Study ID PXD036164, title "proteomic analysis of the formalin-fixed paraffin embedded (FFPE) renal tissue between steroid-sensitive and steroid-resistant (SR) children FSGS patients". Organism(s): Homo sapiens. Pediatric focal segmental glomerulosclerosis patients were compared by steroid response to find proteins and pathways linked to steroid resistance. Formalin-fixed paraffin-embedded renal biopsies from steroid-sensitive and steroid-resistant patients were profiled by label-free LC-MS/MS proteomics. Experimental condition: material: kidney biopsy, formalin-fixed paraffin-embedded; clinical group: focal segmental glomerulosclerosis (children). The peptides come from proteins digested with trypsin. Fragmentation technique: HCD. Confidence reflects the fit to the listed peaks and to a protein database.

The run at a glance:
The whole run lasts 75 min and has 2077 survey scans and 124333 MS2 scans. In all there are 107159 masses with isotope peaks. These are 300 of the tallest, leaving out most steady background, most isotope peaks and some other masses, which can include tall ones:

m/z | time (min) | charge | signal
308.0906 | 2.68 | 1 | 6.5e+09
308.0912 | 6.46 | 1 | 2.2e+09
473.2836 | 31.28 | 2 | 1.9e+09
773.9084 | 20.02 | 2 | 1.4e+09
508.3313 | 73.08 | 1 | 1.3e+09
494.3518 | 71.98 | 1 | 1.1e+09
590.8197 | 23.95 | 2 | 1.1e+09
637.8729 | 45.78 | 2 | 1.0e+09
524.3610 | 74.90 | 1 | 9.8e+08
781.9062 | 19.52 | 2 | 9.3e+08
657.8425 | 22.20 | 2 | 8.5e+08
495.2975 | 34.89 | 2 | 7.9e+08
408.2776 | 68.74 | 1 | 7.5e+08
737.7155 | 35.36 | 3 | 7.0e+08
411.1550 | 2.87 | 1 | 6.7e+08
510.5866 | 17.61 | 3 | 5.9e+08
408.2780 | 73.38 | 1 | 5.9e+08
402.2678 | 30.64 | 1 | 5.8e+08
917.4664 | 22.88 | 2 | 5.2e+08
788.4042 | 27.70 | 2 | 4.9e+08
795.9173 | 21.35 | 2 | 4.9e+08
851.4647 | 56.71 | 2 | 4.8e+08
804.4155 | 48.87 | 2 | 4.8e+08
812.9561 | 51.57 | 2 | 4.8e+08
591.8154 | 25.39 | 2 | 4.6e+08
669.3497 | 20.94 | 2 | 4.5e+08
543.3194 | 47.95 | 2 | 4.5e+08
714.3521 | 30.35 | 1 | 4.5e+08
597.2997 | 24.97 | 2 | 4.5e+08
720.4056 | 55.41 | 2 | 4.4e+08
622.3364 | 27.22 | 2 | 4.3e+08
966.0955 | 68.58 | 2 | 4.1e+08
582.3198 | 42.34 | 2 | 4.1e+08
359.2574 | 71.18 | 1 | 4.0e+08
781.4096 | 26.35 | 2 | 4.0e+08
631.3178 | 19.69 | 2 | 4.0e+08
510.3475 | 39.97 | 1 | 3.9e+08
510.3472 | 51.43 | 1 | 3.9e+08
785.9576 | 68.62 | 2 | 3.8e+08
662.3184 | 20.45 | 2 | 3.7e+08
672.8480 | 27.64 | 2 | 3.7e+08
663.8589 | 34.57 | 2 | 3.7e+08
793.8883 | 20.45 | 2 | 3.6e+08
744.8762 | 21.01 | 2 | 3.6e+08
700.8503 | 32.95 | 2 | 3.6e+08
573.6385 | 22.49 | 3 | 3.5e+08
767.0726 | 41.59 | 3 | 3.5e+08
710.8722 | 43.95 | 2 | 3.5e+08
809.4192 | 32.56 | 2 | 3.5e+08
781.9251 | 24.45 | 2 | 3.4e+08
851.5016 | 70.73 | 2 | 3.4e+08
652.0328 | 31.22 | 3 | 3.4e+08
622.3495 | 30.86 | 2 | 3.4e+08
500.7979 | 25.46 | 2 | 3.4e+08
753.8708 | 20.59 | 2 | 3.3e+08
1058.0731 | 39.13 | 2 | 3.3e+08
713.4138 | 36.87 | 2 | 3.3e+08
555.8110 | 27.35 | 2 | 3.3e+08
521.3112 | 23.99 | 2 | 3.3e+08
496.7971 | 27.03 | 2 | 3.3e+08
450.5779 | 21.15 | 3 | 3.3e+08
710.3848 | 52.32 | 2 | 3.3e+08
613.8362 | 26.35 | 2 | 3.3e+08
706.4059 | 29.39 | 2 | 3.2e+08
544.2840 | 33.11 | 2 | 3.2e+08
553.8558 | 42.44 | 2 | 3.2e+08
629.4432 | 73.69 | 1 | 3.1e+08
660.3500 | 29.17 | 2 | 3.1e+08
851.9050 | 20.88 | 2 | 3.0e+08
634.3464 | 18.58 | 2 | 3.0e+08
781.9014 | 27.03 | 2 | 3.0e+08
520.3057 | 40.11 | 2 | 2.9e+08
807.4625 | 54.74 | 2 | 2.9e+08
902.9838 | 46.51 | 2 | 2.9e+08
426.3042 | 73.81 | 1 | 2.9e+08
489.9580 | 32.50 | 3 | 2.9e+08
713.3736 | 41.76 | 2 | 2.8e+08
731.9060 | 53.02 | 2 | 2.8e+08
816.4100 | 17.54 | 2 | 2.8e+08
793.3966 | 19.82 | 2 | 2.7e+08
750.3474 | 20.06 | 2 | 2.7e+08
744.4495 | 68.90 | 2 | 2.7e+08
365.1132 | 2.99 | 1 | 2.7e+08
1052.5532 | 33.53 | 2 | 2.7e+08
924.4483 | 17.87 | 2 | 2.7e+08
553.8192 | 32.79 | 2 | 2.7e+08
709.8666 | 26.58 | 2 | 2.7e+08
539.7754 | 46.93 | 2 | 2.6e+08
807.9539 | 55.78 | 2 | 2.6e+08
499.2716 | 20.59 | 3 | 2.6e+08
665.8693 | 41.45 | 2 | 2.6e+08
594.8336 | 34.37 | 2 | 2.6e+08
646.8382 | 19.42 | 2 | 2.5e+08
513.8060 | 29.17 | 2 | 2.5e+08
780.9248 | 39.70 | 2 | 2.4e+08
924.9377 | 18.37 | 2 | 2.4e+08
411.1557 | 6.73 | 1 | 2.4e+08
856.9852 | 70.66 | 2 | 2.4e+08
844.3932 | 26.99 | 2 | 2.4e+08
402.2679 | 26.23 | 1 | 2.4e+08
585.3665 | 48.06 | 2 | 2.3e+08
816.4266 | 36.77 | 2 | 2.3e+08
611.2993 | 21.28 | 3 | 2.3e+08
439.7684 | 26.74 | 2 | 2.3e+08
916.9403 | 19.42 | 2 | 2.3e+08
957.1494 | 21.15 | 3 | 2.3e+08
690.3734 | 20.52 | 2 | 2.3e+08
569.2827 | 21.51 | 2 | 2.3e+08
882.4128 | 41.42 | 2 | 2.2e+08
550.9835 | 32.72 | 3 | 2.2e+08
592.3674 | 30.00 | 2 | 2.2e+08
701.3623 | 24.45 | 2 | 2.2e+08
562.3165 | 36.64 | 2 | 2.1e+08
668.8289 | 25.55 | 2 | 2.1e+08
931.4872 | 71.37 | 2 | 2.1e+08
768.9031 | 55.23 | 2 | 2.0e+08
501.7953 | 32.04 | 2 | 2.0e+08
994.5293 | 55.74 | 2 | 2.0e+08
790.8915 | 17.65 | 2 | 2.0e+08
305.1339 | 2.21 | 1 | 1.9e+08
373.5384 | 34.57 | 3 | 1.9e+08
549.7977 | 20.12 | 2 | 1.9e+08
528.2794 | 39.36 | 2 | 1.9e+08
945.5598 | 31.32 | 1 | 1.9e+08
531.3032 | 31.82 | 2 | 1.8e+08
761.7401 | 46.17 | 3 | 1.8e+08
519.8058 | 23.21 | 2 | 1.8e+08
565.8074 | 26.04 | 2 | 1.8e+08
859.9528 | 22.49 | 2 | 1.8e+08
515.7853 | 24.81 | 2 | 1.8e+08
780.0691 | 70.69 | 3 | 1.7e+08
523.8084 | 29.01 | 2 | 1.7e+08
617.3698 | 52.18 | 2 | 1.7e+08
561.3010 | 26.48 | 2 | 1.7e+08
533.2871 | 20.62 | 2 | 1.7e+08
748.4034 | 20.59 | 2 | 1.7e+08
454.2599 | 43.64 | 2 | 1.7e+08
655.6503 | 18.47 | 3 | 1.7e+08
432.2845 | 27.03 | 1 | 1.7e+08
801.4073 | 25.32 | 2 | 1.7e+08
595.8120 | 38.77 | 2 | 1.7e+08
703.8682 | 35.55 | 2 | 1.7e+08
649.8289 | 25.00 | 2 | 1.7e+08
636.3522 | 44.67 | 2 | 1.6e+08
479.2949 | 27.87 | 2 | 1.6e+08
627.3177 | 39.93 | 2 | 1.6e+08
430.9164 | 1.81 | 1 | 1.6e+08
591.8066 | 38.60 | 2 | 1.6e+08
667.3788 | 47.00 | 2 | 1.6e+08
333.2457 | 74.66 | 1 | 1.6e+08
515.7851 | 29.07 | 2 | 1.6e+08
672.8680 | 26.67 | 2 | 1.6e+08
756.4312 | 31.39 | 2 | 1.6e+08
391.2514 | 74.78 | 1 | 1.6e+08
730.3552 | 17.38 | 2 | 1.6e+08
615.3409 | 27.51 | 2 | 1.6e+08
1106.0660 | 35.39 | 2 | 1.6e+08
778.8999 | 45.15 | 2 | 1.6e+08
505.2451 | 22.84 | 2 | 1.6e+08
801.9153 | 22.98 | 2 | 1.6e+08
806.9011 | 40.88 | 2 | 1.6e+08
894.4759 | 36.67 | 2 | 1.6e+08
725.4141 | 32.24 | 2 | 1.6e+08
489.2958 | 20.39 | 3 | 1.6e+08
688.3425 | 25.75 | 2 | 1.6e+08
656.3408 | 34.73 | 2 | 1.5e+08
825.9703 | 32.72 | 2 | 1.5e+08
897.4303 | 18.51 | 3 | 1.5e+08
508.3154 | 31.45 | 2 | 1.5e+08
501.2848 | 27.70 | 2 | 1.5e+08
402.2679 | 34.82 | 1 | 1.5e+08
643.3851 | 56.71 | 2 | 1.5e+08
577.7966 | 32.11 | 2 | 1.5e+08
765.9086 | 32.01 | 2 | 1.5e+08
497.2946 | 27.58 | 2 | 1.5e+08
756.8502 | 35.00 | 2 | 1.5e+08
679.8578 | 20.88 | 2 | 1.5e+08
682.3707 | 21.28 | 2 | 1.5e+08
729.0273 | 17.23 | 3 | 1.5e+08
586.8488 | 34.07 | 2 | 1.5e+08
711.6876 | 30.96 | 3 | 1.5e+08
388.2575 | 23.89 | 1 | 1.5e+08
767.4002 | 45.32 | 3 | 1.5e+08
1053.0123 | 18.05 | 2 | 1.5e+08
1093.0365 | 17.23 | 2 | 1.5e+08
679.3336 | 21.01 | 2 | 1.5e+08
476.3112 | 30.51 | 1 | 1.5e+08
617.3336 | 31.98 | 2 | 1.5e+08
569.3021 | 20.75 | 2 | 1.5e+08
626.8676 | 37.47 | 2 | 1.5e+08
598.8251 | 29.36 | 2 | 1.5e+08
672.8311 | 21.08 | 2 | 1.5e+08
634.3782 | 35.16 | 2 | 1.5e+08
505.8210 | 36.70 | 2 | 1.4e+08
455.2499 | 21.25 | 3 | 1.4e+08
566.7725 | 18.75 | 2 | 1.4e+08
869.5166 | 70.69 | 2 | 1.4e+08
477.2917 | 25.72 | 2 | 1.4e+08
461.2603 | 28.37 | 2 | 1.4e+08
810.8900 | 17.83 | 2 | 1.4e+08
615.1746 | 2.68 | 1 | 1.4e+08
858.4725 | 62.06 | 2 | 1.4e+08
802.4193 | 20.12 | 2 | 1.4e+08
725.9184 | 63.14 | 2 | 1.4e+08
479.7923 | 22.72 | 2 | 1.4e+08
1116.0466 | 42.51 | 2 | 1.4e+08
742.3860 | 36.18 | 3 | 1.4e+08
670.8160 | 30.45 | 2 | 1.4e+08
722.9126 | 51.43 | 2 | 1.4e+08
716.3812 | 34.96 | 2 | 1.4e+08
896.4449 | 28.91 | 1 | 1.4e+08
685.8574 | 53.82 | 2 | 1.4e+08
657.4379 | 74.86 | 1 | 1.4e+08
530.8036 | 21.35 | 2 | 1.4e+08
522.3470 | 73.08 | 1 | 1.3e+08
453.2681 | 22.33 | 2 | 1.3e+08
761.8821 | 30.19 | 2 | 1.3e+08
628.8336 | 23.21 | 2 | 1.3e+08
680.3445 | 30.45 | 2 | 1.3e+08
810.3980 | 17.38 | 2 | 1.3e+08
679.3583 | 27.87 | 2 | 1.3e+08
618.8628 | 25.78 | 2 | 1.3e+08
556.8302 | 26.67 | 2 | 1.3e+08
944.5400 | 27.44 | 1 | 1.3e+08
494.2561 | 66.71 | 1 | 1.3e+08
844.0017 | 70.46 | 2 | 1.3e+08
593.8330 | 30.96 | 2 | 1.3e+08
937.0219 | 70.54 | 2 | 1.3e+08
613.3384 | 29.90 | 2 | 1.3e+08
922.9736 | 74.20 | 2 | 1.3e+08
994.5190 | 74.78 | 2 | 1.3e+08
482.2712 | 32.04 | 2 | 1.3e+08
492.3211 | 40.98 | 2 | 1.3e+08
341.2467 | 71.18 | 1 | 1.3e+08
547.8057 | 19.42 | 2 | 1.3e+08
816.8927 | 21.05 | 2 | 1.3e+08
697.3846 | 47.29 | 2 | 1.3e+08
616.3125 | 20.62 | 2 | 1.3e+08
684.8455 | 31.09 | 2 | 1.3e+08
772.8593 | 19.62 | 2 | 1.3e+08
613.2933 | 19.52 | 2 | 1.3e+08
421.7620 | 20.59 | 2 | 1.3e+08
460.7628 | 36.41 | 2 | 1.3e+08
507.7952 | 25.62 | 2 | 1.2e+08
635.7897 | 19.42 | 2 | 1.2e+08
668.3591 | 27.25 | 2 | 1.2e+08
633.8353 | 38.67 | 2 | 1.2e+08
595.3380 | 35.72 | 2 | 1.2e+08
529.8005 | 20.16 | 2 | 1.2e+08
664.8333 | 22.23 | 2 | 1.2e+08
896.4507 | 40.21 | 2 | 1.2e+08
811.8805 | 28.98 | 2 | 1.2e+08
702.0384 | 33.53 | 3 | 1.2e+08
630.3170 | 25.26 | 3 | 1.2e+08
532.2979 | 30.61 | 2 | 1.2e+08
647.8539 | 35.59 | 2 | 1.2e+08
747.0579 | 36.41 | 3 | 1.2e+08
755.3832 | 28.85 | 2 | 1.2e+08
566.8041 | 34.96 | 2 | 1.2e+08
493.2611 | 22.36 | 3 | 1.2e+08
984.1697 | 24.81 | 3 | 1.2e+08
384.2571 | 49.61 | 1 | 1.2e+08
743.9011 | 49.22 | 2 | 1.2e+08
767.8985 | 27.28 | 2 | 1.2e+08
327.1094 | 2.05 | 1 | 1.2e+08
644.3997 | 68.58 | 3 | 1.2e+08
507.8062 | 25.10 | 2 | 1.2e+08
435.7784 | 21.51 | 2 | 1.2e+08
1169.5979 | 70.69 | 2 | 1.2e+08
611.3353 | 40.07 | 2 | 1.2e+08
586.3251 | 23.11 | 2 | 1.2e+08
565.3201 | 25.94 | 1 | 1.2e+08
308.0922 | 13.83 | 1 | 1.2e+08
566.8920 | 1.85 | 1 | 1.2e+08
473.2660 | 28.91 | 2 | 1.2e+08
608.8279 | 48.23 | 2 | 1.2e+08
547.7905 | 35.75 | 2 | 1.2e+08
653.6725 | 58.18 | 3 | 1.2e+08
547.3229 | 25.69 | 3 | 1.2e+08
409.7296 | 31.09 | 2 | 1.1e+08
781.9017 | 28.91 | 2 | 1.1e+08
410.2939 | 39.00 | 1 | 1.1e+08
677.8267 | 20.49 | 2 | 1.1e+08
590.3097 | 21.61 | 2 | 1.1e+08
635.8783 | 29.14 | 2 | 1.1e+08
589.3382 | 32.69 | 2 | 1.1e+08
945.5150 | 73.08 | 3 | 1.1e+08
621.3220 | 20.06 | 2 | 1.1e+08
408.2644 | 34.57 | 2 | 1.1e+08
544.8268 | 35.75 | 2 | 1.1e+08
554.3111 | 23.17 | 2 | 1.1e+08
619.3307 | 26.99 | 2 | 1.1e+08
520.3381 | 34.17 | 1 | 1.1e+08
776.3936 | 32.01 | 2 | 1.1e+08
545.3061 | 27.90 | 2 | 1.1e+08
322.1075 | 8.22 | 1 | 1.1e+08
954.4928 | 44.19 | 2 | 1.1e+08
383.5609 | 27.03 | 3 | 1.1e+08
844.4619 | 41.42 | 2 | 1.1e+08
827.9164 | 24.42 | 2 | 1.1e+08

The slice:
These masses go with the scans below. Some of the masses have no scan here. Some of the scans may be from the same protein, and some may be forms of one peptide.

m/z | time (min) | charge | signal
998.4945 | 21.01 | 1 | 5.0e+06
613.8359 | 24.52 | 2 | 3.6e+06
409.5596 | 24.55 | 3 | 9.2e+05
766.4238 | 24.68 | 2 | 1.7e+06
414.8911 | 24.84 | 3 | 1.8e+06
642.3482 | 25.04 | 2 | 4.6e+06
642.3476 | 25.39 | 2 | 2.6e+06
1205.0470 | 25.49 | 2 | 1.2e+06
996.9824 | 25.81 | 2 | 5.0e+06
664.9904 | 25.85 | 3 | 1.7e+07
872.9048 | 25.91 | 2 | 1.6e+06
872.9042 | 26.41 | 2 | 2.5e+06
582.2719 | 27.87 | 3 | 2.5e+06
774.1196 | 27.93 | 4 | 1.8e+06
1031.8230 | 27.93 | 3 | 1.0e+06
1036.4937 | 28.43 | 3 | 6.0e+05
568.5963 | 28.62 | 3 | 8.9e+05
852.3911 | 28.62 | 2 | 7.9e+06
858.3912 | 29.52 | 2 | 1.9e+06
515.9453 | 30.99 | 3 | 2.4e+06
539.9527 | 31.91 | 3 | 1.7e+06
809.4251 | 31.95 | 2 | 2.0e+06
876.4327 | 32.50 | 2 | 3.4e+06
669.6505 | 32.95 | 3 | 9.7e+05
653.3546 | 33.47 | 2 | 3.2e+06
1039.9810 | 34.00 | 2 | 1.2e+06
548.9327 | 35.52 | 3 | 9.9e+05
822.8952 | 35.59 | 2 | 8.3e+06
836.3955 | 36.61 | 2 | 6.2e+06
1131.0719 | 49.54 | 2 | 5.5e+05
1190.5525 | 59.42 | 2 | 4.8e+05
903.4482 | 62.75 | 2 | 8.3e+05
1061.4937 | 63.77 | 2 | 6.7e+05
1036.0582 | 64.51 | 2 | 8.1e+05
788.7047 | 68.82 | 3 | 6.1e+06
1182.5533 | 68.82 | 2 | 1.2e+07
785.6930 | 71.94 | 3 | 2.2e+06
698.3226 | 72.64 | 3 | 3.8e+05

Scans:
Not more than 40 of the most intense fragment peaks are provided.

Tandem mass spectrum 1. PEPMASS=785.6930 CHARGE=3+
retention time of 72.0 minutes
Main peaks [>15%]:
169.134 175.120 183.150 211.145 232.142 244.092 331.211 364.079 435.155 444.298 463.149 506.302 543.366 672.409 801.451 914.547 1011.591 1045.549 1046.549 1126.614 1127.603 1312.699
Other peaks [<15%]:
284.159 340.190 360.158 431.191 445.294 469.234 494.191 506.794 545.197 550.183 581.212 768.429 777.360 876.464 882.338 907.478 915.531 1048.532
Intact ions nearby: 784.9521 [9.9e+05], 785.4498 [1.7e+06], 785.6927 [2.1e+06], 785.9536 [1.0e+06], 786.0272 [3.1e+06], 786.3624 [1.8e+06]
Best match: DC[+47.9847]PVSSYNEWDPLEEVIVGR (0.85) or something else (0.15)
Peak labels:
175.120: y1
183.150: int PL-CO
211.145: int PL
232.142: y2
244.092: int NE
331.211: y3
340.190: int PLE
364.079: b3
435.155: a4
444.298: y4
463.149: b4
469.234: int PLEE
494.191: int SYNE
506.302: y9++
543.366: y5
550.183: b5
672.409: y6
801.451: y7
914.547: y8
1011.591: y9
1126.614: y10
1312.699: y11

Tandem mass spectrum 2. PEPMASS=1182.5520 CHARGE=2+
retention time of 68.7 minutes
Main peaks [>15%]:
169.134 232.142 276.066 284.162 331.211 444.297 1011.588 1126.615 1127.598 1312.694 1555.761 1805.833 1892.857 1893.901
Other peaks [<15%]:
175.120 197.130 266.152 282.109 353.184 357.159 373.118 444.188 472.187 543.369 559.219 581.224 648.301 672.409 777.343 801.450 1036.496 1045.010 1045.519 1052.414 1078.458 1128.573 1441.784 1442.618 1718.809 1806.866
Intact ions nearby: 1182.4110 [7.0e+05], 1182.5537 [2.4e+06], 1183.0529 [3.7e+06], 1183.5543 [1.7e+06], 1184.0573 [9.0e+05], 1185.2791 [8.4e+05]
Relative to scan 1, this peptide measures about 9.03 Da heavier. The peaks in common include scan 1's y3, y4, y5, y6, y7, y9, y10 and y11. Shifted by that mass: scan 1's b3 to 373.118, b4 to 472.187, b5 to 559.219.
Best match: DC[+57.0215]PVSSYNEWDPLEEVIVGR (0.99)
Peak labels:
169.134: int PV-CO
175.120: y1
197.130: int PV
232.142: y2
266.152: int PVS-H2O
276.066: b2
284.162: int PVS
331.211: y3
357.159: int C[+57.0215]PV
373.118: b3
444.297: y4
472.187: b4
543.369: y5
559.219: b5
648.301: int PVSSYN
672.409: y6
801.450: y7
1011.588: y9
1036.496: y18-NH3++
1045.010: y18++
1045.519: y18++ M+1
1052.414: b9
1126.615: y10
1312.694: y11

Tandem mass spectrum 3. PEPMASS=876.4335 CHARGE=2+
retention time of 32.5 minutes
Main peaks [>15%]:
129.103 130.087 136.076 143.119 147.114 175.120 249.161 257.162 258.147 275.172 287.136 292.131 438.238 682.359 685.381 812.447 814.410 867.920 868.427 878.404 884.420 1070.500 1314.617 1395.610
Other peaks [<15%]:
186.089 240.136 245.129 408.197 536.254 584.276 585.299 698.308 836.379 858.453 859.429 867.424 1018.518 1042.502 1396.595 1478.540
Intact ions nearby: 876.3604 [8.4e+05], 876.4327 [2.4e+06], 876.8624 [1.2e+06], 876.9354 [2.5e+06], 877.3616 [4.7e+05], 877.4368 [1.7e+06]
Best match: ANTYEK[+14.0157]YWPFYQK (0.65) or ANTYE[+14.0157]KYWPFYQK (0.20) or something else (0.15)
The fragments leave the site open.
Peak labels under the best match:
129.103: y1-H2O
130.087: y1-NH3
136.076: imm(Y)
147.114: y1
186.089: b2
245.129: int PF
257.162: y2-H2O
258.147: y2-NH3
275.172: y2
287.136: b3
292.131: int YQ
408.197: int PFY
438.238: y3
536.254: int PFYQ
584.276: b9++
585.299: y4
682.359: y5
867.424: p-H2O++
867.920: p-NH3++
868.427: y6
884.420: b7
1042.502: a8
1070.500: b8
1314.617: b10

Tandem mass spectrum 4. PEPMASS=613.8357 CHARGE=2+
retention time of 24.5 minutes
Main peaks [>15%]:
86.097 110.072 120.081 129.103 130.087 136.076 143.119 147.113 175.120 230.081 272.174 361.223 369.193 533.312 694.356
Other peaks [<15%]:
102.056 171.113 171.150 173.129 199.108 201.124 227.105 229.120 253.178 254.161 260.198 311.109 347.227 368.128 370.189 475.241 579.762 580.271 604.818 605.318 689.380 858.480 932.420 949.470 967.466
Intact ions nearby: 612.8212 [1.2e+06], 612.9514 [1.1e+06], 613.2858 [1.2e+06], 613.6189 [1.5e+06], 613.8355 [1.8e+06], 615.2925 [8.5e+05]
Best match: RPDPIDWSLK (0.99)
Peak labels:
86.097: imm(L/I)
129.103: y1-H2O
130.087: y1-NH3
147.113: y1
173.129: int SL-CO
201.124: int SL
229.120: int ID
254.161: b2
260.198: y2
347.227: y3
369.193: b3
533.312: y4
604.818: p-H2O++
605.318: p-NH3++
694.356: b6
858.480: y7
949.470: b8-H2O
967.466: b8

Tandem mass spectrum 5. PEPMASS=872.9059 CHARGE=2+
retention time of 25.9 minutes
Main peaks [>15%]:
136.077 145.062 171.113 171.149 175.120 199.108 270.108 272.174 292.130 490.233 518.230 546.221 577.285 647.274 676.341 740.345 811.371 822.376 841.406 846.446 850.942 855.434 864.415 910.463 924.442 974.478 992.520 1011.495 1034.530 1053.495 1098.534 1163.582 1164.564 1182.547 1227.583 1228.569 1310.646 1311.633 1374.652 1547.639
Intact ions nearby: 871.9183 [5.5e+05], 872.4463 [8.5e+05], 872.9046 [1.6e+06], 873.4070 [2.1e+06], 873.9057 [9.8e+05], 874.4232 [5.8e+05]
Best match: [+57.0215]-TPDFESTGLYSAM[+15.9949]PR (0.60) or TPD[+57.0215]FESTGLYSAM[+15.9949]PR (0.30)
The fragments leave the site open.
Peak labels under the best match:
136.077: imm(Y)
175.120: y1
272.174: y2
490.233: a4
518.230: b4
577.285: y5
647.274: b5
740.345: y6
910.463: y8
1011.495: y9
1034.530: y10-CH4SO
1098.534: y10
1163.582: y11-CH4SO
1227.583: y11
1310.646: y12-CH4SO
1374.652: y12

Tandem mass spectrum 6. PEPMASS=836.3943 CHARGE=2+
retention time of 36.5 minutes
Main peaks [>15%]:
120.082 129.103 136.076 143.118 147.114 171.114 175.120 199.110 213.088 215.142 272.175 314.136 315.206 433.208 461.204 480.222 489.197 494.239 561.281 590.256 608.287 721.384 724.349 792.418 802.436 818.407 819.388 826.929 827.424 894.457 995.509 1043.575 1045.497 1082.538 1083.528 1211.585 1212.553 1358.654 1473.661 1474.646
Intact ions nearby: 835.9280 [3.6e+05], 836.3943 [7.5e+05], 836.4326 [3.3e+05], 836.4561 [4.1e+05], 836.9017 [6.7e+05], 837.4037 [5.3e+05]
Best match: TPDFESTGLYSAMPR (0.99)
Peak labels:
120.082: imm(F)
136.076: imm(Y)
171.114: a2
175.120: y1
199.110: b2
213.088: int PD
272.175: y2
314.136: b3
433.208: a4
461.204: b4
561.281: y5
590.256: b5
724.349: y6
894.457: y8
995.509: y9
1082.538: y10
1211.585: y11
1358.654: y12
1473.661: y13

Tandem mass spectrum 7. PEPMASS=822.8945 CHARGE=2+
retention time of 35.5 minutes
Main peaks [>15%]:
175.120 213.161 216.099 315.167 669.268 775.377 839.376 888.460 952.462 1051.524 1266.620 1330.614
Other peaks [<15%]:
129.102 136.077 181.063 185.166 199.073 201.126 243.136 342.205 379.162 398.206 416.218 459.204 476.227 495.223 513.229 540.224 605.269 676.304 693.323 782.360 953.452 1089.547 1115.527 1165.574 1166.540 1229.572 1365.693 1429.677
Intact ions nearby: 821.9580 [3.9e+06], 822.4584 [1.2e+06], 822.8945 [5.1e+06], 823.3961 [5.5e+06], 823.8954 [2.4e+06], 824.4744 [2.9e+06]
Best match: SQVTNYLGIEW[+31.9898]M[+15.9949]R (0.90)
Peak labels:
136.077: imm(Y)
175.120: y1
199.073: b2-NH3
201.126: int VT
216.099: b2
243.136: int IE
315.167: b3
379.162: int TNY
398.206: b4-H2O
416.218: b4
476.227: y3-CH4SO
513.229: b5-NH3
540.224: y3
605.269: y4-CH4SO
669.268: y4
676.304: b6-NH3
693.323: b6
775.377: y6-CH4SO
782.360: y5
839.376: y6
888.460: y7-CH4SO
952.462: y7
1051.524: y8-CH4SO
1115.527: y8
1165.574: y9-CH4SO
1229.572: y9
1266.620: y10-CH4SO
1330.614: y10
1365.693: y11-CH4SO
1429.677: y11

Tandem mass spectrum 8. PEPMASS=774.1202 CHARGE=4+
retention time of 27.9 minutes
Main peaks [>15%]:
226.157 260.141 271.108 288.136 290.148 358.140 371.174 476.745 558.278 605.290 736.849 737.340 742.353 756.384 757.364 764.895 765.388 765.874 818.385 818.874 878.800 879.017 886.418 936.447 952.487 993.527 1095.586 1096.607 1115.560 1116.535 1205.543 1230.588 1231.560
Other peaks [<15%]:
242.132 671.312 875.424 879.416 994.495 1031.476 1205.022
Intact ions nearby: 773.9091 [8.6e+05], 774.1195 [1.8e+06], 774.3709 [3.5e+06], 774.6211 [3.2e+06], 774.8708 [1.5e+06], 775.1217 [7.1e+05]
Best match: WTTAPKPTM[+15.9949]ADELYNQDYPIHSVEDR (0.90)
Peak labels:
226.157: int PK
260.141: a2
288.136: b2
290.148: y2
358.140: int NQD
371.174: b3-H2O
476.745: y8++
558.278: y9++
605.290: y5
671.312: y11-NH3++
736.849: y12++
742.353: y6
765.388: b7-NH3
818.385: y13++
952.487: y8
1115.560: y9
1205.022: y20++
1230.588: y10

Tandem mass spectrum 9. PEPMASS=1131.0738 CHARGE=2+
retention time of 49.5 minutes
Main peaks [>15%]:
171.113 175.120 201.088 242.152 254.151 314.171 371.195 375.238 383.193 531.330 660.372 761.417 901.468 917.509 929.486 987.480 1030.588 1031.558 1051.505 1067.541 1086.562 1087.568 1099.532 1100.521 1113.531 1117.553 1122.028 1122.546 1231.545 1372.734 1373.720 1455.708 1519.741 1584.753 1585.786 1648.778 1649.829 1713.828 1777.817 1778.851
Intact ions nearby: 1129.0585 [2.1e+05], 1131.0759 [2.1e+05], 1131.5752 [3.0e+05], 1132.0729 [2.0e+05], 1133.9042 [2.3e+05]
Best match: AVAEIEEM[+15.9949]C[+57.0215]N[-17.0265]ILKTEGVTVR (0.70) or something else (0.30)
Peak labels:
171.113: b2
175.120: y1
201.088: int AE
242.152: b3
314.171: int AEI
371.195: b4
375.238: y3
531.330: y5
660.372: y6
761.417: y7
1086.562: y19-H2O++
1122.546: p-NH3++
1372.734: y12
1519.741: y13
1584.753: b14-NH3

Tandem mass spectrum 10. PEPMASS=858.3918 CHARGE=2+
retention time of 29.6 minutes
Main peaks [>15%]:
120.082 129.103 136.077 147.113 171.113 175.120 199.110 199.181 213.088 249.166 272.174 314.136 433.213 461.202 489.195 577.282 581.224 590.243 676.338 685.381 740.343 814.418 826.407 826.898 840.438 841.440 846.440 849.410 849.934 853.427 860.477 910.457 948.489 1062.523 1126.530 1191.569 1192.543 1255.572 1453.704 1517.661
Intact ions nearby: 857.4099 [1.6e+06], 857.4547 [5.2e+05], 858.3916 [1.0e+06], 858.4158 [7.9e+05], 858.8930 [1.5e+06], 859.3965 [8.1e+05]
Against scan 6, the neutral mass is about 43.99 Da heavier. Shared peaks include scan 6's b2, b3, b4, b5, y1 and y2. Moved by the same mass: that scan's y10 to 1126.530, y11 to 1255.572, y13 to 1517.661.
Best match: TPDFES[+27.9949]TGLYSAM[+15.9949]PR (0.50) or TPDFEST[+27.9949]GLYSAM[+15.9949]PR (0.40)
The fragments leave the site open.
Peak labels under the best match:
120.082: imm(F)
136.077: imm(Y)
171.113: a2
175.120: y1
199.110: b2
213.088: int PD
272.174: y2
314.136: b3
433.213: a4
461.202: b4
577.282: y5
590.243: b5
740.343: y6
853.427: y7
910.457: y8
1062.523: y10-CH4SO
1126.530: y10
1191.569: y11-CH4SO
1255.572: y11
1517.661: y13

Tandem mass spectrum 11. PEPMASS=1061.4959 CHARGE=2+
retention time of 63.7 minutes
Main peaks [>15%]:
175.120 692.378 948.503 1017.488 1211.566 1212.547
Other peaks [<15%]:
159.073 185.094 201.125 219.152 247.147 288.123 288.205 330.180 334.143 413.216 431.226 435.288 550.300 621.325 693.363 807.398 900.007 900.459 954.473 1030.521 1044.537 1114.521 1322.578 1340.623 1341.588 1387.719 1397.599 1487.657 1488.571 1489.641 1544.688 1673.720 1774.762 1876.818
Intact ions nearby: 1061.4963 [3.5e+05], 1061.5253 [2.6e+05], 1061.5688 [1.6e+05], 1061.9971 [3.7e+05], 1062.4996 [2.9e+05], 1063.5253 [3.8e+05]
Best match: FVTTEFE[+57.0215]PC[+57.0215]FDAADFIR (0.70) or FVTTE[+57.0215]FEPC[+57.0215]FDAADFIR (0.20)
The fragments leave the site open.
Peak labels under the best match:
175.120: y1
201.125: int VT
219.152: a2
247.147: b2
288.205: y2
330.180: b3-H2O
334.143: int FE[+57.0215]
431.226: b4-H2O
550.300: y4
621.325: y5
692.378: y6
807.398: y7
954.473: y8
1114.521: y9
1211.566: y10
1397.599: y11
1544.688: y12
1673.720: y13
1774.762: y14

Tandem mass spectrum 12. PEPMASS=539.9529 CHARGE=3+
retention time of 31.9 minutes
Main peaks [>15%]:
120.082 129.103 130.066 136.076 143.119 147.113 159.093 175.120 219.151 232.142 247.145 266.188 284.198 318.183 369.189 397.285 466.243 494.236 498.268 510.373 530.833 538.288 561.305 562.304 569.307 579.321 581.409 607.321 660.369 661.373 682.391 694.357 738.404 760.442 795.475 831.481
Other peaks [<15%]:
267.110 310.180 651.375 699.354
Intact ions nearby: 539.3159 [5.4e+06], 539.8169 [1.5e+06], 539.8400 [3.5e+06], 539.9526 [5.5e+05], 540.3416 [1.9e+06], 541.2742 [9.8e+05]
Against scan 4, this peptide measures about 391.18 Da heavier. The peaks in common include scan 4's b3, b6 and y1. Moved by the same mass: scan 4's y2 to 651.375 (y4 here), y3 to 738.404 (y5 here).
Best match: RPDPIDWSLK[+100.0160]YK (0.90)
Peak labels:
129.103: y1-H2O
136.076: imm(Y)
147.113: y1
159.093: imm(W)
310.180: y2
369.189: b3
466.243: b4
538.288: y3
562.304: b5-NH3
579.321: b5
651.375: y4
694.357: b6
738.404: y5

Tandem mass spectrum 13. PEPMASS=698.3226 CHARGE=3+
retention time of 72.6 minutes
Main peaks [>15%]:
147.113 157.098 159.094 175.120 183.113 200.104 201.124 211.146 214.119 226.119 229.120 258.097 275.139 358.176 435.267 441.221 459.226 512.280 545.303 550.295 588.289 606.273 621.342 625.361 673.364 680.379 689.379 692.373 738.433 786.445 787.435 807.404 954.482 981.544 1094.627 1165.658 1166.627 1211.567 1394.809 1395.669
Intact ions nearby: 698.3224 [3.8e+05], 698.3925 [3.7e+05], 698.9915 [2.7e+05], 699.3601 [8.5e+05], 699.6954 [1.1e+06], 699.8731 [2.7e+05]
Best match: [+27.9949]-FVTTEFEPC[+57.0215]FDAADFIR (0.85) or something else (0.15)
Peak labels:
175.120: y1
275.139: b2
358.176: b3-H2O
435.267: y3
459.226: b4-H2O
550.295: y4
606.273: b5
621.342: y5
692.373: y6
807.404: y7
954.482: y8
1211.567: y10

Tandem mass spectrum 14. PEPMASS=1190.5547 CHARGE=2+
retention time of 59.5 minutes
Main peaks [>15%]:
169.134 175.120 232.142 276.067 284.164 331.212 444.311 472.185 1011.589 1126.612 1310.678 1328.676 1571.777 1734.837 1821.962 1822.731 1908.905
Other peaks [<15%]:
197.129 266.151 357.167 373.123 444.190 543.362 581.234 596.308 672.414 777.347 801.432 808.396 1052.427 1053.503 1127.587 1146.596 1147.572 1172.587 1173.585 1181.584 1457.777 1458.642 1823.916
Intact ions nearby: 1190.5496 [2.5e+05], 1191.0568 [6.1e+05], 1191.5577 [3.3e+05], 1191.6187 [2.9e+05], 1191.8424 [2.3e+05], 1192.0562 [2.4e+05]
Against scan 2, the neutral mass is about 16.01 Da heavier. The peaks in common include scan 2's b4, y1, y2, y3, y5, y6, y9 and y10. Shifted by that mass: that scan's y11 to 1328.676.
Best match: DC[+57.0215]PVSSYNEW[+15.9949]DPLEEVIVGR (0.90)
Peak labels:
169.134: int PV-CO
175.120: y1
197.129: int PV
232.142: y2
266.151: int PVS-H2O
276.067: b2
284.164: int PVS
331.212: y3
373.123: b3
444.190: a4
472.185: b4
543.362: y5
672.414: y6
1011.589: y9
1126.612: y10
1310.678: y11-H2O
1328.676: y11
1571.777: y13
1734.837: y14
1908.905: y16

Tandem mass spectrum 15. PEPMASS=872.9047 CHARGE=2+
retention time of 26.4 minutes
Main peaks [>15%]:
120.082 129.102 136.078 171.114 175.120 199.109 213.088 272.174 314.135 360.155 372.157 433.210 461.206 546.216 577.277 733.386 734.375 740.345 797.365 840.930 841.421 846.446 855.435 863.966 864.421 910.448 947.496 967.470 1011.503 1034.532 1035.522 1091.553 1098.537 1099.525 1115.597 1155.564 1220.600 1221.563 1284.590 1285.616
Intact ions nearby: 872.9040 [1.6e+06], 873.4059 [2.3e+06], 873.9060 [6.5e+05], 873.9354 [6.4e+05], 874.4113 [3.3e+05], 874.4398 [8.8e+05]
Against scan 6, this peptide measures about 73.02 Da heavier. Recurring here: scan 6's b2, b3, b4, y1 and y2. Moved by the same mass: that scan's y11 to 1284.590.
Best match: TPDFE[+57.0215]STGLYSAM[+15.9949]PR (0.70) or something else (0.30)
Peak labels:
120.082: imm(F)
136.078: imm(Y)
171.114: a2
175.120: y1
199.109: b2
213.088: int PD
272.174: y2
314.135: b3
360.155: int PDF
433.210: a4
461.206: b4
577.277: y5
740.345: y6
910.448: y8
947.496: y9-CH4SO
1011.503: y9
1034.532: y10-CH4SO
1098.537: y10
1220.600: y11-CH4SO
1284.590: y11

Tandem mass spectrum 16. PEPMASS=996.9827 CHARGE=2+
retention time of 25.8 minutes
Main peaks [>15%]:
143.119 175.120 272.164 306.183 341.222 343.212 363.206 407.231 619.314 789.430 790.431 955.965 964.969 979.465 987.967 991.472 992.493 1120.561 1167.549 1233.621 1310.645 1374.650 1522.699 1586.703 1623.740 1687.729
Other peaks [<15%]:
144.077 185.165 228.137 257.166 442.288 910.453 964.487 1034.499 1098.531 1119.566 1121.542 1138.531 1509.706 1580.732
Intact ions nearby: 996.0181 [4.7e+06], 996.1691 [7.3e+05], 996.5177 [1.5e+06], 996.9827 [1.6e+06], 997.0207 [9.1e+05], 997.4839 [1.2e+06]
Best match: YK[+14.0157]TPDFESTGLYSAM[+15.9949]PR (0.30) or YK[+14.0157]TPDFESTGLYSAMP[+15.9949]R (0.10) or something else (0.60)
The fragments leave the site open.
Peak labels under the best match:
175.120: y1
272.164: int TGL
306.183: b2
341.222: int K[+14.0157]TP
407.231: b3
619.314: b5
789.430: y7-CH4SO
790.431: y7-CH4SO M+1
910.453: y8
987.967: p-H2O++
1098.531: y10
1310.645: y12-CH4SO
1374.650: y12
1586.703: y14

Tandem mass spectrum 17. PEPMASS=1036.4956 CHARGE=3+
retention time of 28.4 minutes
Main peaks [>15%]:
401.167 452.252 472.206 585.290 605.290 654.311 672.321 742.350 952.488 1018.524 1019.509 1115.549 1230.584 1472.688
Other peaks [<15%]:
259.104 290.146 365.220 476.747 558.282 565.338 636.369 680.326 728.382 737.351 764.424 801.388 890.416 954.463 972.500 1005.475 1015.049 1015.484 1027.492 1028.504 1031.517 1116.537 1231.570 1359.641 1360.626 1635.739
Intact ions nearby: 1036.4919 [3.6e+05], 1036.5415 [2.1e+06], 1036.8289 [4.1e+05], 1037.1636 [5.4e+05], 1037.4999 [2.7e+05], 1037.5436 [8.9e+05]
Best match: WTTAPK[+14.0157]PTM[+15.9949]ADELYNQDYPIHSVEDR (0.15) or WTTAP[+15.9949]K[+14.0157]PTMADELYNQDYPIHSVEDR (0.05) or WTTAPK[+14.0157]P[+15.9949]TMADELYNQDYPIHSVEDR (0.05) or something else (0.75)
The fragments leave the site open.
Peak labels under the best match:
290.146: y2
476.747: y8++
558.282: b10++
605.290: y5
742.350: y6
952.488: y8
1027.492: b9-NH3
1028.504: b9-NH3 M+1
1115.549: b10
1230.584: b11
1359.641: b12
1635.739: y13

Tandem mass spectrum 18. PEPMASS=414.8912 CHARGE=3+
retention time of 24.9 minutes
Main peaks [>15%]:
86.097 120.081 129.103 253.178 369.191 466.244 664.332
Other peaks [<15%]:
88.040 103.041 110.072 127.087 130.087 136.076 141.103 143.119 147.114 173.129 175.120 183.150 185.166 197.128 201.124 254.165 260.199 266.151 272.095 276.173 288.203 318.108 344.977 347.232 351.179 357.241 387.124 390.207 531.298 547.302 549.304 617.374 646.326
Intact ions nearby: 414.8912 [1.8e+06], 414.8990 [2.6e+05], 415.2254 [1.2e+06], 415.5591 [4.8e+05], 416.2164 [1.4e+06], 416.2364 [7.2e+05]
Against scan 4, this peptide measures about 15.99 Da heavier. Recurring here: scan 4's b2, b3, y1, y2 and y3. Moved by the same mass: that scan's y4 to 549.304.
Best match: RPDPIDW[+15.9949]SLK (0.90)
Peak labels:
86.097: imm(L/I)
88.040: imm(D)
129.103: y1-H2O
130.087: y1-NH3
147.114: y1
173.129: int SL-CO
201.124: int SL
254.165: b2
260.199: y2
266.151: y4-H2O++
318.108: int DW[+15.9949]
347.232: y3
351.179: b3-H2O
369.191: b3
466.244: b4
531.298: y4-H2O
549.304: y4
646.326: y5-H2O
664.332: y5

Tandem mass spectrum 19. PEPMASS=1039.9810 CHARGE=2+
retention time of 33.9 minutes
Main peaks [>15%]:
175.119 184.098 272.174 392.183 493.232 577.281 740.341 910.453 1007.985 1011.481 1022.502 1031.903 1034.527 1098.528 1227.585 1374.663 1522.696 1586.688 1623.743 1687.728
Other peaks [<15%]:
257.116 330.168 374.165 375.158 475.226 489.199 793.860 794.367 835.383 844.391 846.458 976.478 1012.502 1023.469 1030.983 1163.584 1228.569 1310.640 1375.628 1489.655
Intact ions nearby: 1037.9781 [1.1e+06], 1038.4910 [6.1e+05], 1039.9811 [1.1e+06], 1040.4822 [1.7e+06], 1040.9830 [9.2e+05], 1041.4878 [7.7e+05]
Best match: YK[+100.0160]TPDFESTGLYSAM[+15.9949]PR (0.90)
Peak labels:
175.119: y1
272.174: y2
330.168: int K[+100.0160]T
374.165: b2-H2O
375.158: b2-NH3
392.183: b2
475.226: b3-H2O
489.199: int PDFE
493.232: b3
577.281: y5
740.341: y6
793.860: y14++
794.367: y14++ M+1
835.383: y15-H2O++
844.391: y15++
910.453: y8
1011.481: y9
1030.983: p-H2O++
1034.527: y10-CH4SO
1098.528: y10
1227.585: y11
1310.640: y12-CH4SO
1489.655: y13
1586.688: y14

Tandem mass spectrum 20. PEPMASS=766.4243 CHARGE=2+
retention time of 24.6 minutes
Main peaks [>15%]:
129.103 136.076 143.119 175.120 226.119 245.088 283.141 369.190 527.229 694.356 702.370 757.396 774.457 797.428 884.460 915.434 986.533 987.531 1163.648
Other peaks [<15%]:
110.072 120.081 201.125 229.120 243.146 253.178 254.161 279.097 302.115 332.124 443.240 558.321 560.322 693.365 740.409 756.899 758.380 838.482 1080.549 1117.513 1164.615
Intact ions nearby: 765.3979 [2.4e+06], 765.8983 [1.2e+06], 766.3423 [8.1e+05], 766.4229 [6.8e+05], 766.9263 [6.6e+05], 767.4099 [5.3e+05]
Best match: RPDPIDWSLK[+14.0157]YK (0.40) or something else (0.60)
Peak labels:
129.103: y1-H2O
136.076: imm(Y)
254.161: b2
369.190: b3
693.365: b11++
694.356: b6
838.482: y6
1080.549: b9
1163.648: y9

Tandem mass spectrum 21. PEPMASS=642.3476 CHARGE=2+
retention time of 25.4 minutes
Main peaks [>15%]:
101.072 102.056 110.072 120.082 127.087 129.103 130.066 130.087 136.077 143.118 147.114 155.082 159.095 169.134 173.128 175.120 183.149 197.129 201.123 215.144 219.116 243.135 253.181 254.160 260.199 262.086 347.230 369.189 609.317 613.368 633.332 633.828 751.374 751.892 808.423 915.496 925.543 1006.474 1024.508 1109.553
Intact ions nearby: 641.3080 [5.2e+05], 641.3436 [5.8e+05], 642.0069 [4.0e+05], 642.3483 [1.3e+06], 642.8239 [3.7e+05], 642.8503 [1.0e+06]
Compared with scan 4, the neutral mass is about 57.02 Da heavier. Recurring here: that scan's b2, b3, y1, y2 and y3. Moved by the same mass: that scan's b6 to 751.374, y7 to 915.496.
Best match: RPDPID[+57.0215]WSLK (0.70) or something else (0.30)
Peak labels:
129.103: y1-H2O
130.087: y1-NH3
147.114: y1
159.095: imm(W)
254.160: b2
260.199: y2
347.230: y3
369.189: b3
633.332: p-H2O++
633.828: p-NH3++
751.374: b6
915.496: y7
1006.474: b8-H2O
1109.553: y9-H2O

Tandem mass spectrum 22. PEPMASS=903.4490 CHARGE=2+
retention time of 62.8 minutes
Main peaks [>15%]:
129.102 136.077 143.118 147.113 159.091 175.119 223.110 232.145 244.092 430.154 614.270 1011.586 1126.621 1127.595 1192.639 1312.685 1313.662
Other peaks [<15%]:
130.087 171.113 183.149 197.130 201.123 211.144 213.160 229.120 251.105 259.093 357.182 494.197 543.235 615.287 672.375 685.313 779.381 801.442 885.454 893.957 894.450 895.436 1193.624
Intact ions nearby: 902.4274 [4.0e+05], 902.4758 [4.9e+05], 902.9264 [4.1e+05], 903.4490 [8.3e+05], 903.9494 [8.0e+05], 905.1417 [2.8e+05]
Compared with scan 2, the neutral mass is about 558.21 Da lighter. The peaks in common include that scan's y1, y2, y7, y9, y10 and y11. Moved by the same mass: scan 2's b9 to 494.197 (b4 here).
Best match: SYNEWDPLEEVIVGR (0.99)
Peak labels:
136.077: imm(Y)
159.091: imm(W)
175.119: y1
183.149: int PL-CO
201.123: int EV-CO
211.144: int PL
213.160: int VI
223.110: a2
229.120: int EV
232.145: y2
244.092: int NE
251.105: b2
259.093: int EE
494.197: b4
801.442: y7
894.450: p-H2O++
1011.586: y9
1126.621: y10
1312.685: y11

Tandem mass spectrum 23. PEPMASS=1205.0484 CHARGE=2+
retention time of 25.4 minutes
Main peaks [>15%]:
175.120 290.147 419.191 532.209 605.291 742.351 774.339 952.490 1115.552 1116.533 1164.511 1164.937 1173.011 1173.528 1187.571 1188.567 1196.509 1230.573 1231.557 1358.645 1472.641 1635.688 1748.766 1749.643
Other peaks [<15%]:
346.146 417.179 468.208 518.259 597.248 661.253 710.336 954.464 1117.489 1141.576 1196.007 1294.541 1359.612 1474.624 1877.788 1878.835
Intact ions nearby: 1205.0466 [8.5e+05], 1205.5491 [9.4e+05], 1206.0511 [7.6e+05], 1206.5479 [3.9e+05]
Relative to scan 8, this peptide measures about 684.37 Da lighter. The peaks in common include scan 8's y2, y5, y6, y8, y9 and y10.
Best match: PTM[+15.9949]ADELYNQDYPIHSVEDR (0.75) or P[+15.9949]TMADELYNQDYPIHSVEDR (0.20)
The fragments leave the site open.
Peak labels under the best match:
175.120: y1
290.147: y2
346.146: b3
417.179: b4
419.191: y3
468.208: b5-CH4SO
518.259: y4
532.209: b5
605.291: y5
661.253: b6
710.336: b7-CH4SO
742.351: y6
774.339: b7
952.490: y8
1115.552: y9
1230.573: y10
1294.541: b11
1358.645: y11

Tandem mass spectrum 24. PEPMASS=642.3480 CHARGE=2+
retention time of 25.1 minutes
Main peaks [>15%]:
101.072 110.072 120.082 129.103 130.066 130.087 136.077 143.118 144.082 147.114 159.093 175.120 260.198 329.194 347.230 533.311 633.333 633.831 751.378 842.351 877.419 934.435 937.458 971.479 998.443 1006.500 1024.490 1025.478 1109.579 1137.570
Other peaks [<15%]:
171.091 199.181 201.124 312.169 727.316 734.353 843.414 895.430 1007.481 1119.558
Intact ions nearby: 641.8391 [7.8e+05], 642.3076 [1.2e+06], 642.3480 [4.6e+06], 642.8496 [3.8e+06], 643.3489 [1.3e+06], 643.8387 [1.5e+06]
Best match: [+57.0215]-RPDPIDWSLK (0.15) or RPDPID[+57.0215]WSLK (0.10) or RPD[+57.0215]PIDWSLK (0.10) or something else (0.65)
The fragments leave the site open.
Peak labels under the best match:
129.103: y1-H2O
130.087: y1-NH3
147.114: y1
159.093: imm(W)
201.124: int SL
260.198: y2
347.230: y3
533.311: y4
633.333: p-H2O++
633.831: p-NH3++
734.353: b6-NH3
751.378: b6
937.458: b7
1024.490: b8
1109.579: a9
1119.558: b9-H2O
1137.570: b9

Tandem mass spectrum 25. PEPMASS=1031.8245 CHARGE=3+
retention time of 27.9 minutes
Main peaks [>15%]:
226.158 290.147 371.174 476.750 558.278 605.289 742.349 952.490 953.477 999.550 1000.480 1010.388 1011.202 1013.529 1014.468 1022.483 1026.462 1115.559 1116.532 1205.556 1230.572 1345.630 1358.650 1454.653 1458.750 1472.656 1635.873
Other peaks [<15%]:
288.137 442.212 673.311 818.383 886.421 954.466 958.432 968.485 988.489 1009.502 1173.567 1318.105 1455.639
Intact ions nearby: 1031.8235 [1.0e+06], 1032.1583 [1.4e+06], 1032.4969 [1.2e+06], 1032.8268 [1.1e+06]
Same neutral mass as scan 8, at another charge and at about the same time. Recurring here: scan 8's y5, y6, y8, y8++, y9, y9++, y10 and y13++.
Best match: WTTAPKPTM[+15.9949]ADELYNQDYPIHSVEDR (0.90)
Peak labels:
226.158: int PK
288.137: b2
290.147: y2
371.174: b3-H2O
442.212: b4-H2O
476.750: y8++
558.278: y9++
605.289: y5
673.311: b12++
742.349: y6
818.383: y13++
952.490: y8
1115.559: y9
1230.572: y10
1345.630: b12
1358.650: y11
1454.653: y12-H2O
1455.639: y12-NH3
1472.656: y12

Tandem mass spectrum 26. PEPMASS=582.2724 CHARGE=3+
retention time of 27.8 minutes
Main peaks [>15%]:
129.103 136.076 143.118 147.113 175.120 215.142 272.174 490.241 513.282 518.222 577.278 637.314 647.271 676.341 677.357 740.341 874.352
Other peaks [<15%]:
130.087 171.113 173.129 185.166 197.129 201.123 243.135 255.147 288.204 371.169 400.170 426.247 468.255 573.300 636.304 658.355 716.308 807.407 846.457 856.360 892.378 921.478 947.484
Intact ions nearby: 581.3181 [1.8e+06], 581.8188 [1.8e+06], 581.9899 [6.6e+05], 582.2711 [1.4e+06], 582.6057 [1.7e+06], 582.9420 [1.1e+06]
Relative to scan 19, this peptide measures about 334.15 Da lighter. The peaks in common include scan 19's y1, y2, y5 and y6.
Best match: [+57.0215]-TPDFESTGLYSAM[+15.9949]PR (0.70) or something else (0.30)
Peak labels:
136.076: imm(Y)
143.118: int GL-CO
171.113: int GL
175.120: y1
255.147: y2-NH3
272.174: y2
426.247: y4-CH4SO
490.241: y4
513.282: y5-CH4SO
518.222: b4
577.278: y5
647.271: b5
676.341: y6-CH4SO
740.341: y6
874.352: b8-H2O
892.378: b8

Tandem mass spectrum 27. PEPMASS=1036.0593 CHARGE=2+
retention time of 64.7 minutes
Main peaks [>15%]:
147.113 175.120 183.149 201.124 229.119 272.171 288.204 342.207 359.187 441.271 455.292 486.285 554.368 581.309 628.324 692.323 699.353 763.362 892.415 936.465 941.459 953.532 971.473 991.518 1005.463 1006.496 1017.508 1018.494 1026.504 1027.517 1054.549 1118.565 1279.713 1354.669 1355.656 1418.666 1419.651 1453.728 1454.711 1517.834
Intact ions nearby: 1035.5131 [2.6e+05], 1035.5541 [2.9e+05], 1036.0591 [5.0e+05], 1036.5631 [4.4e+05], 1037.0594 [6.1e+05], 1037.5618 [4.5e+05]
Best match: DILIVVGNEIIEAP[+15.9949]M[+15.9949]AWR (0.50) or DILIVVGNEIIEAPM[+15.9949]AW[+15.9949]R (0.20) or DILIVVGNEIIEAP[+15.9949]MAW[+15.9949]R (0.05) or something else (0.25)
The fragments leave the site open.
Peak labels under the best match:
175.120: y1
201.124: a2
229.119: b2
342.207: b3
455.292: b4
554.368: b5
628.324: y5-CH4SO
692.323: y5
763.362: y6
892.415: y7
953.532: b9
1005.463: y8
1027.517: p-NH3++
1118.565: y9
1418.666: y12

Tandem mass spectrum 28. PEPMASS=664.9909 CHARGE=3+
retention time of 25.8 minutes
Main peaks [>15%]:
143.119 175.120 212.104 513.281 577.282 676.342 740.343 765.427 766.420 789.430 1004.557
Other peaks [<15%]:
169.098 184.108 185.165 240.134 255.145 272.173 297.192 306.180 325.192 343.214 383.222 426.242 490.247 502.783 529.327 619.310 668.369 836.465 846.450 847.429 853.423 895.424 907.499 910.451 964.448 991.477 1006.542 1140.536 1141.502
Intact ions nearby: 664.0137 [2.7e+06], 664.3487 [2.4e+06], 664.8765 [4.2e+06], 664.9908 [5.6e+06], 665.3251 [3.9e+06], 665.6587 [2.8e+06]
Relative to scan 19, this peptide measures about 86.00 Da lighter. Recurring here: that scan's y1, y2, y5, y6 and y8. Shifted by that mass: that scan's b2 to 306.180.
Best match: YK[+14.0157]TPDFESTGLYSAM[+15.9949]PR (0.85) or something else (0.15)
Peak labels:
175.120: y1
255.145: y2-NH3
272.173: y2
306.180: b2
490.247: y4
513.281: y5-CH4SO
577.282: y5
619.310: b5
676.342: y6-CH4SO
740.343: y6
789.430: y7-CH4SO
846.450: y8-CH4SO
853.423: y7
895.424: b7
910.451: y8
964.448: b8-H2O
1140.536: b10

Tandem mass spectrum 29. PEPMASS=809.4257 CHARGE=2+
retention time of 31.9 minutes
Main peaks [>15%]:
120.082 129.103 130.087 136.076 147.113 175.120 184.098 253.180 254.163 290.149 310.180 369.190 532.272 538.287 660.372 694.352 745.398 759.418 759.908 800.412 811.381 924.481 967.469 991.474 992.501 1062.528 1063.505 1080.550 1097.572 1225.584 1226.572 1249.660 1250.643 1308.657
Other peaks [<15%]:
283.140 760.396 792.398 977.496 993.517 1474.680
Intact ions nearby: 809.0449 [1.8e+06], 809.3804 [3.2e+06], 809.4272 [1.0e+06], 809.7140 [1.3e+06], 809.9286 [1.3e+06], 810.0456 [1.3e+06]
Same neutral mass as scan 12, at another charge and at about the same time. Shared peaks include that scan's b3, b6, y1, y2 and y3.
Best match: RPDPIDWSLK[+100.0160]YK (0.90)
Peak labels:
129.103: y1-H2O
130.087: y1-NH3
136.076: imm(Y)
147.113: y1
254.163: b2
310.180: y2
369.190: b3
532.272: b9-NH3++
538.287: y3
694.352: b6
800.412: p-H2O++
924.481: y6
967.469: b8
1062.528: b9-H2O
1063.505: b9-NH3
1080.550: b9
1249.660: y9
1308.657: b10

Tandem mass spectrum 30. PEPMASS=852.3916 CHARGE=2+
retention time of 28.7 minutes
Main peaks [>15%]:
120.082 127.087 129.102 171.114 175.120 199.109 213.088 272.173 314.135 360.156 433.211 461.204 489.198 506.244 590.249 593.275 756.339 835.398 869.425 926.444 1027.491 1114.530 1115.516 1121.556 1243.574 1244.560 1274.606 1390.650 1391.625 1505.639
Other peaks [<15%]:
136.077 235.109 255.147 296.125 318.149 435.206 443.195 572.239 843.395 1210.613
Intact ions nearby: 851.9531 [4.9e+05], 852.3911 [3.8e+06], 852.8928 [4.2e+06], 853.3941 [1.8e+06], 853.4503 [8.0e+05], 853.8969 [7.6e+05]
Compared with scan 6, this peptide measures about 31.99 Da heavier. Recurring here: that scan's b2, b3, b4, b5, y1 and y2. Shifted by that mass: scan 6's y5 to 593.275, y6 to 756.339, y8 to 926.444, y9 to 1027.491, y10 to 1114.530.
Best match: TPDFESTGLYSAM[+31.9898]PR (0.90)
Peak labels:
120.082: imm(F)
136.077: imm(Y)
171.114: a2
175.120: y1
199.109: b2
213.088: int PD
255.147: y2-NH3
272.173: y2
296.125: b3-H2O
314.135: b3
360.156: int PDF
433.211: a4
435.206: y3
443.195: b4-H2O
461.204: b4
489.198: int PDFE
506.244: y4
572.239: b5-H2O
590.249: b5
593.275: y5
756.339: y6
869.425: y7
926.444: y8
1027.491: y9
1114.530: y10
1243.574: y11
1390.650: y12

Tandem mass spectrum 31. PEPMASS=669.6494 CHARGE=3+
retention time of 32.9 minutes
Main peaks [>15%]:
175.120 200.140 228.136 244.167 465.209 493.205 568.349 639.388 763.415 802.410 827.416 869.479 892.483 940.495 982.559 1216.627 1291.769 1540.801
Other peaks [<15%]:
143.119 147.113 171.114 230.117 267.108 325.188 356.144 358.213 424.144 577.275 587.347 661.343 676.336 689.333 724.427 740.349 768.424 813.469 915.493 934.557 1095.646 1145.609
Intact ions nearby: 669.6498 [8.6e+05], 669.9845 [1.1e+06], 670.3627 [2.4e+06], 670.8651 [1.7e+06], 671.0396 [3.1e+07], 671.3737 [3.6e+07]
Best match: [+27.9949]-YKTPDFESTGLYSAM[+15.9949]PR (0.20) or YK[+27.9949]TPDFESTGLYSAM[+15.9949]PR (0.05) or something else (0.75)
The fragments leave the site open.
Peak labels under the best match:
175.120: y1
577.275: y5
740.349: y6

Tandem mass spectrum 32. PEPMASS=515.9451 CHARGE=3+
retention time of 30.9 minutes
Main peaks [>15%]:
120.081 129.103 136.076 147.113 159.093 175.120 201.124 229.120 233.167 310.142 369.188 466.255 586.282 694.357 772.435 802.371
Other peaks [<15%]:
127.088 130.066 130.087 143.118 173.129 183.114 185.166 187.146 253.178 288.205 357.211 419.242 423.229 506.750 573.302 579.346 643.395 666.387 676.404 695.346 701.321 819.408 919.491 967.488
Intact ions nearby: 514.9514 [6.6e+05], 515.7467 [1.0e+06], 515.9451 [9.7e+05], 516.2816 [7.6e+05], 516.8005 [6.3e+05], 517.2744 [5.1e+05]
Relative to scan 29, this peptide measures about 72.02 Da lighter. Shared peaks include that scan's b3, b6 and y1.
Best match: RPDPIDWSLK[+27.9949]YK (0.85) or something else (0.15)
Peak labels:
129.103: y1-H2O
130.087: y1-NH3
136.076: imm(Y)
147.113: y1
159.093: imm(W)
310.142: int PDP
357.211: int SLK[+27.9949]
369.188: b3
579.346: y4
666.387: y5
694.357: b6
695.346: y11++
967.488: y7

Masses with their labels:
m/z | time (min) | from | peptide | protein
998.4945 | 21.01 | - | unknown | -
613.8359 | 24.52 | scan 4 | RPDPIDWSLK | GATM
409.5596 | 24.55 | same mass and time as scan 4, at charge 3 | RPDPIDWSLK | GATM
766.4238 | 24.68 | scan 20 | RPDPIDWSLK[+14.0157]YK (only a guess) | GATM, if the peptide is right
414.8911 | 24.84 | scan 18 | RPDPIDW[+15.9949]SLK | GATM
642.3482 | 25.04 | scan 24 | [+57.0215]-RPDPIDWSLK (only a guess) | GATM, if the peptide is right
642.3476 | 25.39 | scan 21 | RPDPID[+57.0215]WSLK (uncertain) | GATM, if the peptide is right
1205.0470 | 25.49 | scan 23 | PTM[+15.9949]ADELYNQDYPIHSVEDR (site uncertain) | GATM
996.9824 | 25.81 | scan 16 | YK[+14.0157]TPDFESTGLYSAM[+15.9949]PR (only a guess) | GATM, if the peptide is right
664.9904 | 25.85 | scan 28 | YK[+14.0157]TPDFESTGLYSAM[+15.9949]PR | GATM
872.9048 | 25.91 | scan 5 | [+57.0215]-TPDFESTGLYSAM[+15.9949]PR (site uncertain) | GATM
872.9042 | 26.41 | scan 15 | TPDFE[+57.0215]STGLYSAM[+15.9949]PR (uncertain) | GATM, if the peptide is right
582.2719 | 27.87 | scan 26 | [+57.0215]-TPDFESTGLYSAM[+15.9949]PR (uncertain) | GATM, if the peptide is right
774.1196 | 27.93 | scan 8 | WTTAPKPTM[+15.9949]ADELYNQDYPIHSVEDR | GATM
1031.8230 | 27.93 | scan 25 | WTTAPKPTM[+15.9949]ADELYNQDYPIHSVEDR | GATM
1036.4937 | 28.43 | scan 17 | WTTAPK[+14.0157]PTM[+15.9949]ADELYNQDYPIHSVEDR (only a guess) | GATM, if the peptide is right
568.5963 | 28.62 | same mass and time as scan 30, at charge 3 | TPDFESTGLYSAM[+31.9898]PR | GATM
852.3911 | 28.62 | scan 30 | TPDFESTGLYSAM[+31.9898]PR | GATM
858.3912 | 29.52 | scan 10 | TPDFES[+27.9949]TGLYSAM[+15.9949]PR (site uncertain) | GATM
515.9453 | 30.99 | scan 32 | RPDPIDWSLK[+27.9949]YK | GATM
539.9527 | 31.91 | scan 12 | RPDPIDWSLK[+100.0160]YK | GATM
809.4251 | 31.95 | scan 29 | RPDPIDWSLK[+100.0160]YK | GATM
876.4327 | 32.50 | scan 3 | ANTYEK[+14.0157]YWPFYQK (site uncertain) | GATM
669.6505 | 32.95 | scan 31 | [+27.9949]-YKTPDFESTGLYSAM[+15.9949]PR (only a guess) | GATM, if the peptide is right
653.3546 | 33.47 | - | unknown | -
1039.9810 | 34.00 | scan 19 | YK[+100.0160]TPDFESTGLYSAM[+15.9949]PR | GATM
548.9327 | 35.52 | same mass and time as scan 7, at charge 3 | SQVTNYLGIEW[+31.9898]M[+15.9949]R | GATM
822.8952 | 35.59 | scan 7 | SQVTNYLGIEW[+31.9898]M[+15.9949]R | GATM
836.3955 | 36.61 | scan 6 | TPDFESTGLYSAMPR | GATM
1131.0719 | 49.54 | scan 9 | AVAEIEEM[+15.9949]C[+57.0215]N[-17.0265]ILKTEGVTVR (uncertain) | GATM, if the peptide is right
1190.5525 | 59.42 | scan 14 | DC[+57.0215]PVSSYNEW[+15.9949]DPLEEVIVGR | GATM
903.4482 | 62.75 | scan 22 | SYNEWDPLEEVIVGR | GATM
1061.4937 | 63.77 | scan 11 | FVTTEFE[+57.0215]PC[+57.0215]FDAADFIR (site uncertain) | GATM
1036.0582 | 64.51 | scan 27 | DILIVVGNEIIEAP[+15.9949]M[+15.9949]AWR (only a guess) | GATM, if the peptide is right
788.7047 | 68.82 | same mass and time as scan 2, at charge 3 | DC[+57.0215]PVSSYNEWDPLEEVIVGR | GATM
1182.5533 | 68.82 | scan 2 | DC[+57.0215]PVSSYNEWDPLEEVIVGR | GATM
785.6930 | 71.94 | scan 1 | DC[+47.9847]PVSSYNEWDPLEEVIVGR | GATM
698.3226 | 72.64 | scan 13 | [+27.9949]-FVTTEFEPC[+57.0215]FDAADFIR | GATM

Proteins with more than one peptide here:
- Scans 1, 2, 3, 4, 5, 6, 7, 8, 10, 11, 12, 13, 14, 18, 19, 22, 23, 25, 28, 29, 30 and 32: 11 peptides of Glycine amidinotransferase, mitochondrial (GATM, P50440). These scans cover residues 63-82, 97-109, 143-169, 210-235, 244-260 and 270-282 of its 423 residues. Scans 9, 15, 16, 17, 20, 21, 24, 26, 27 and 31 may belong here too.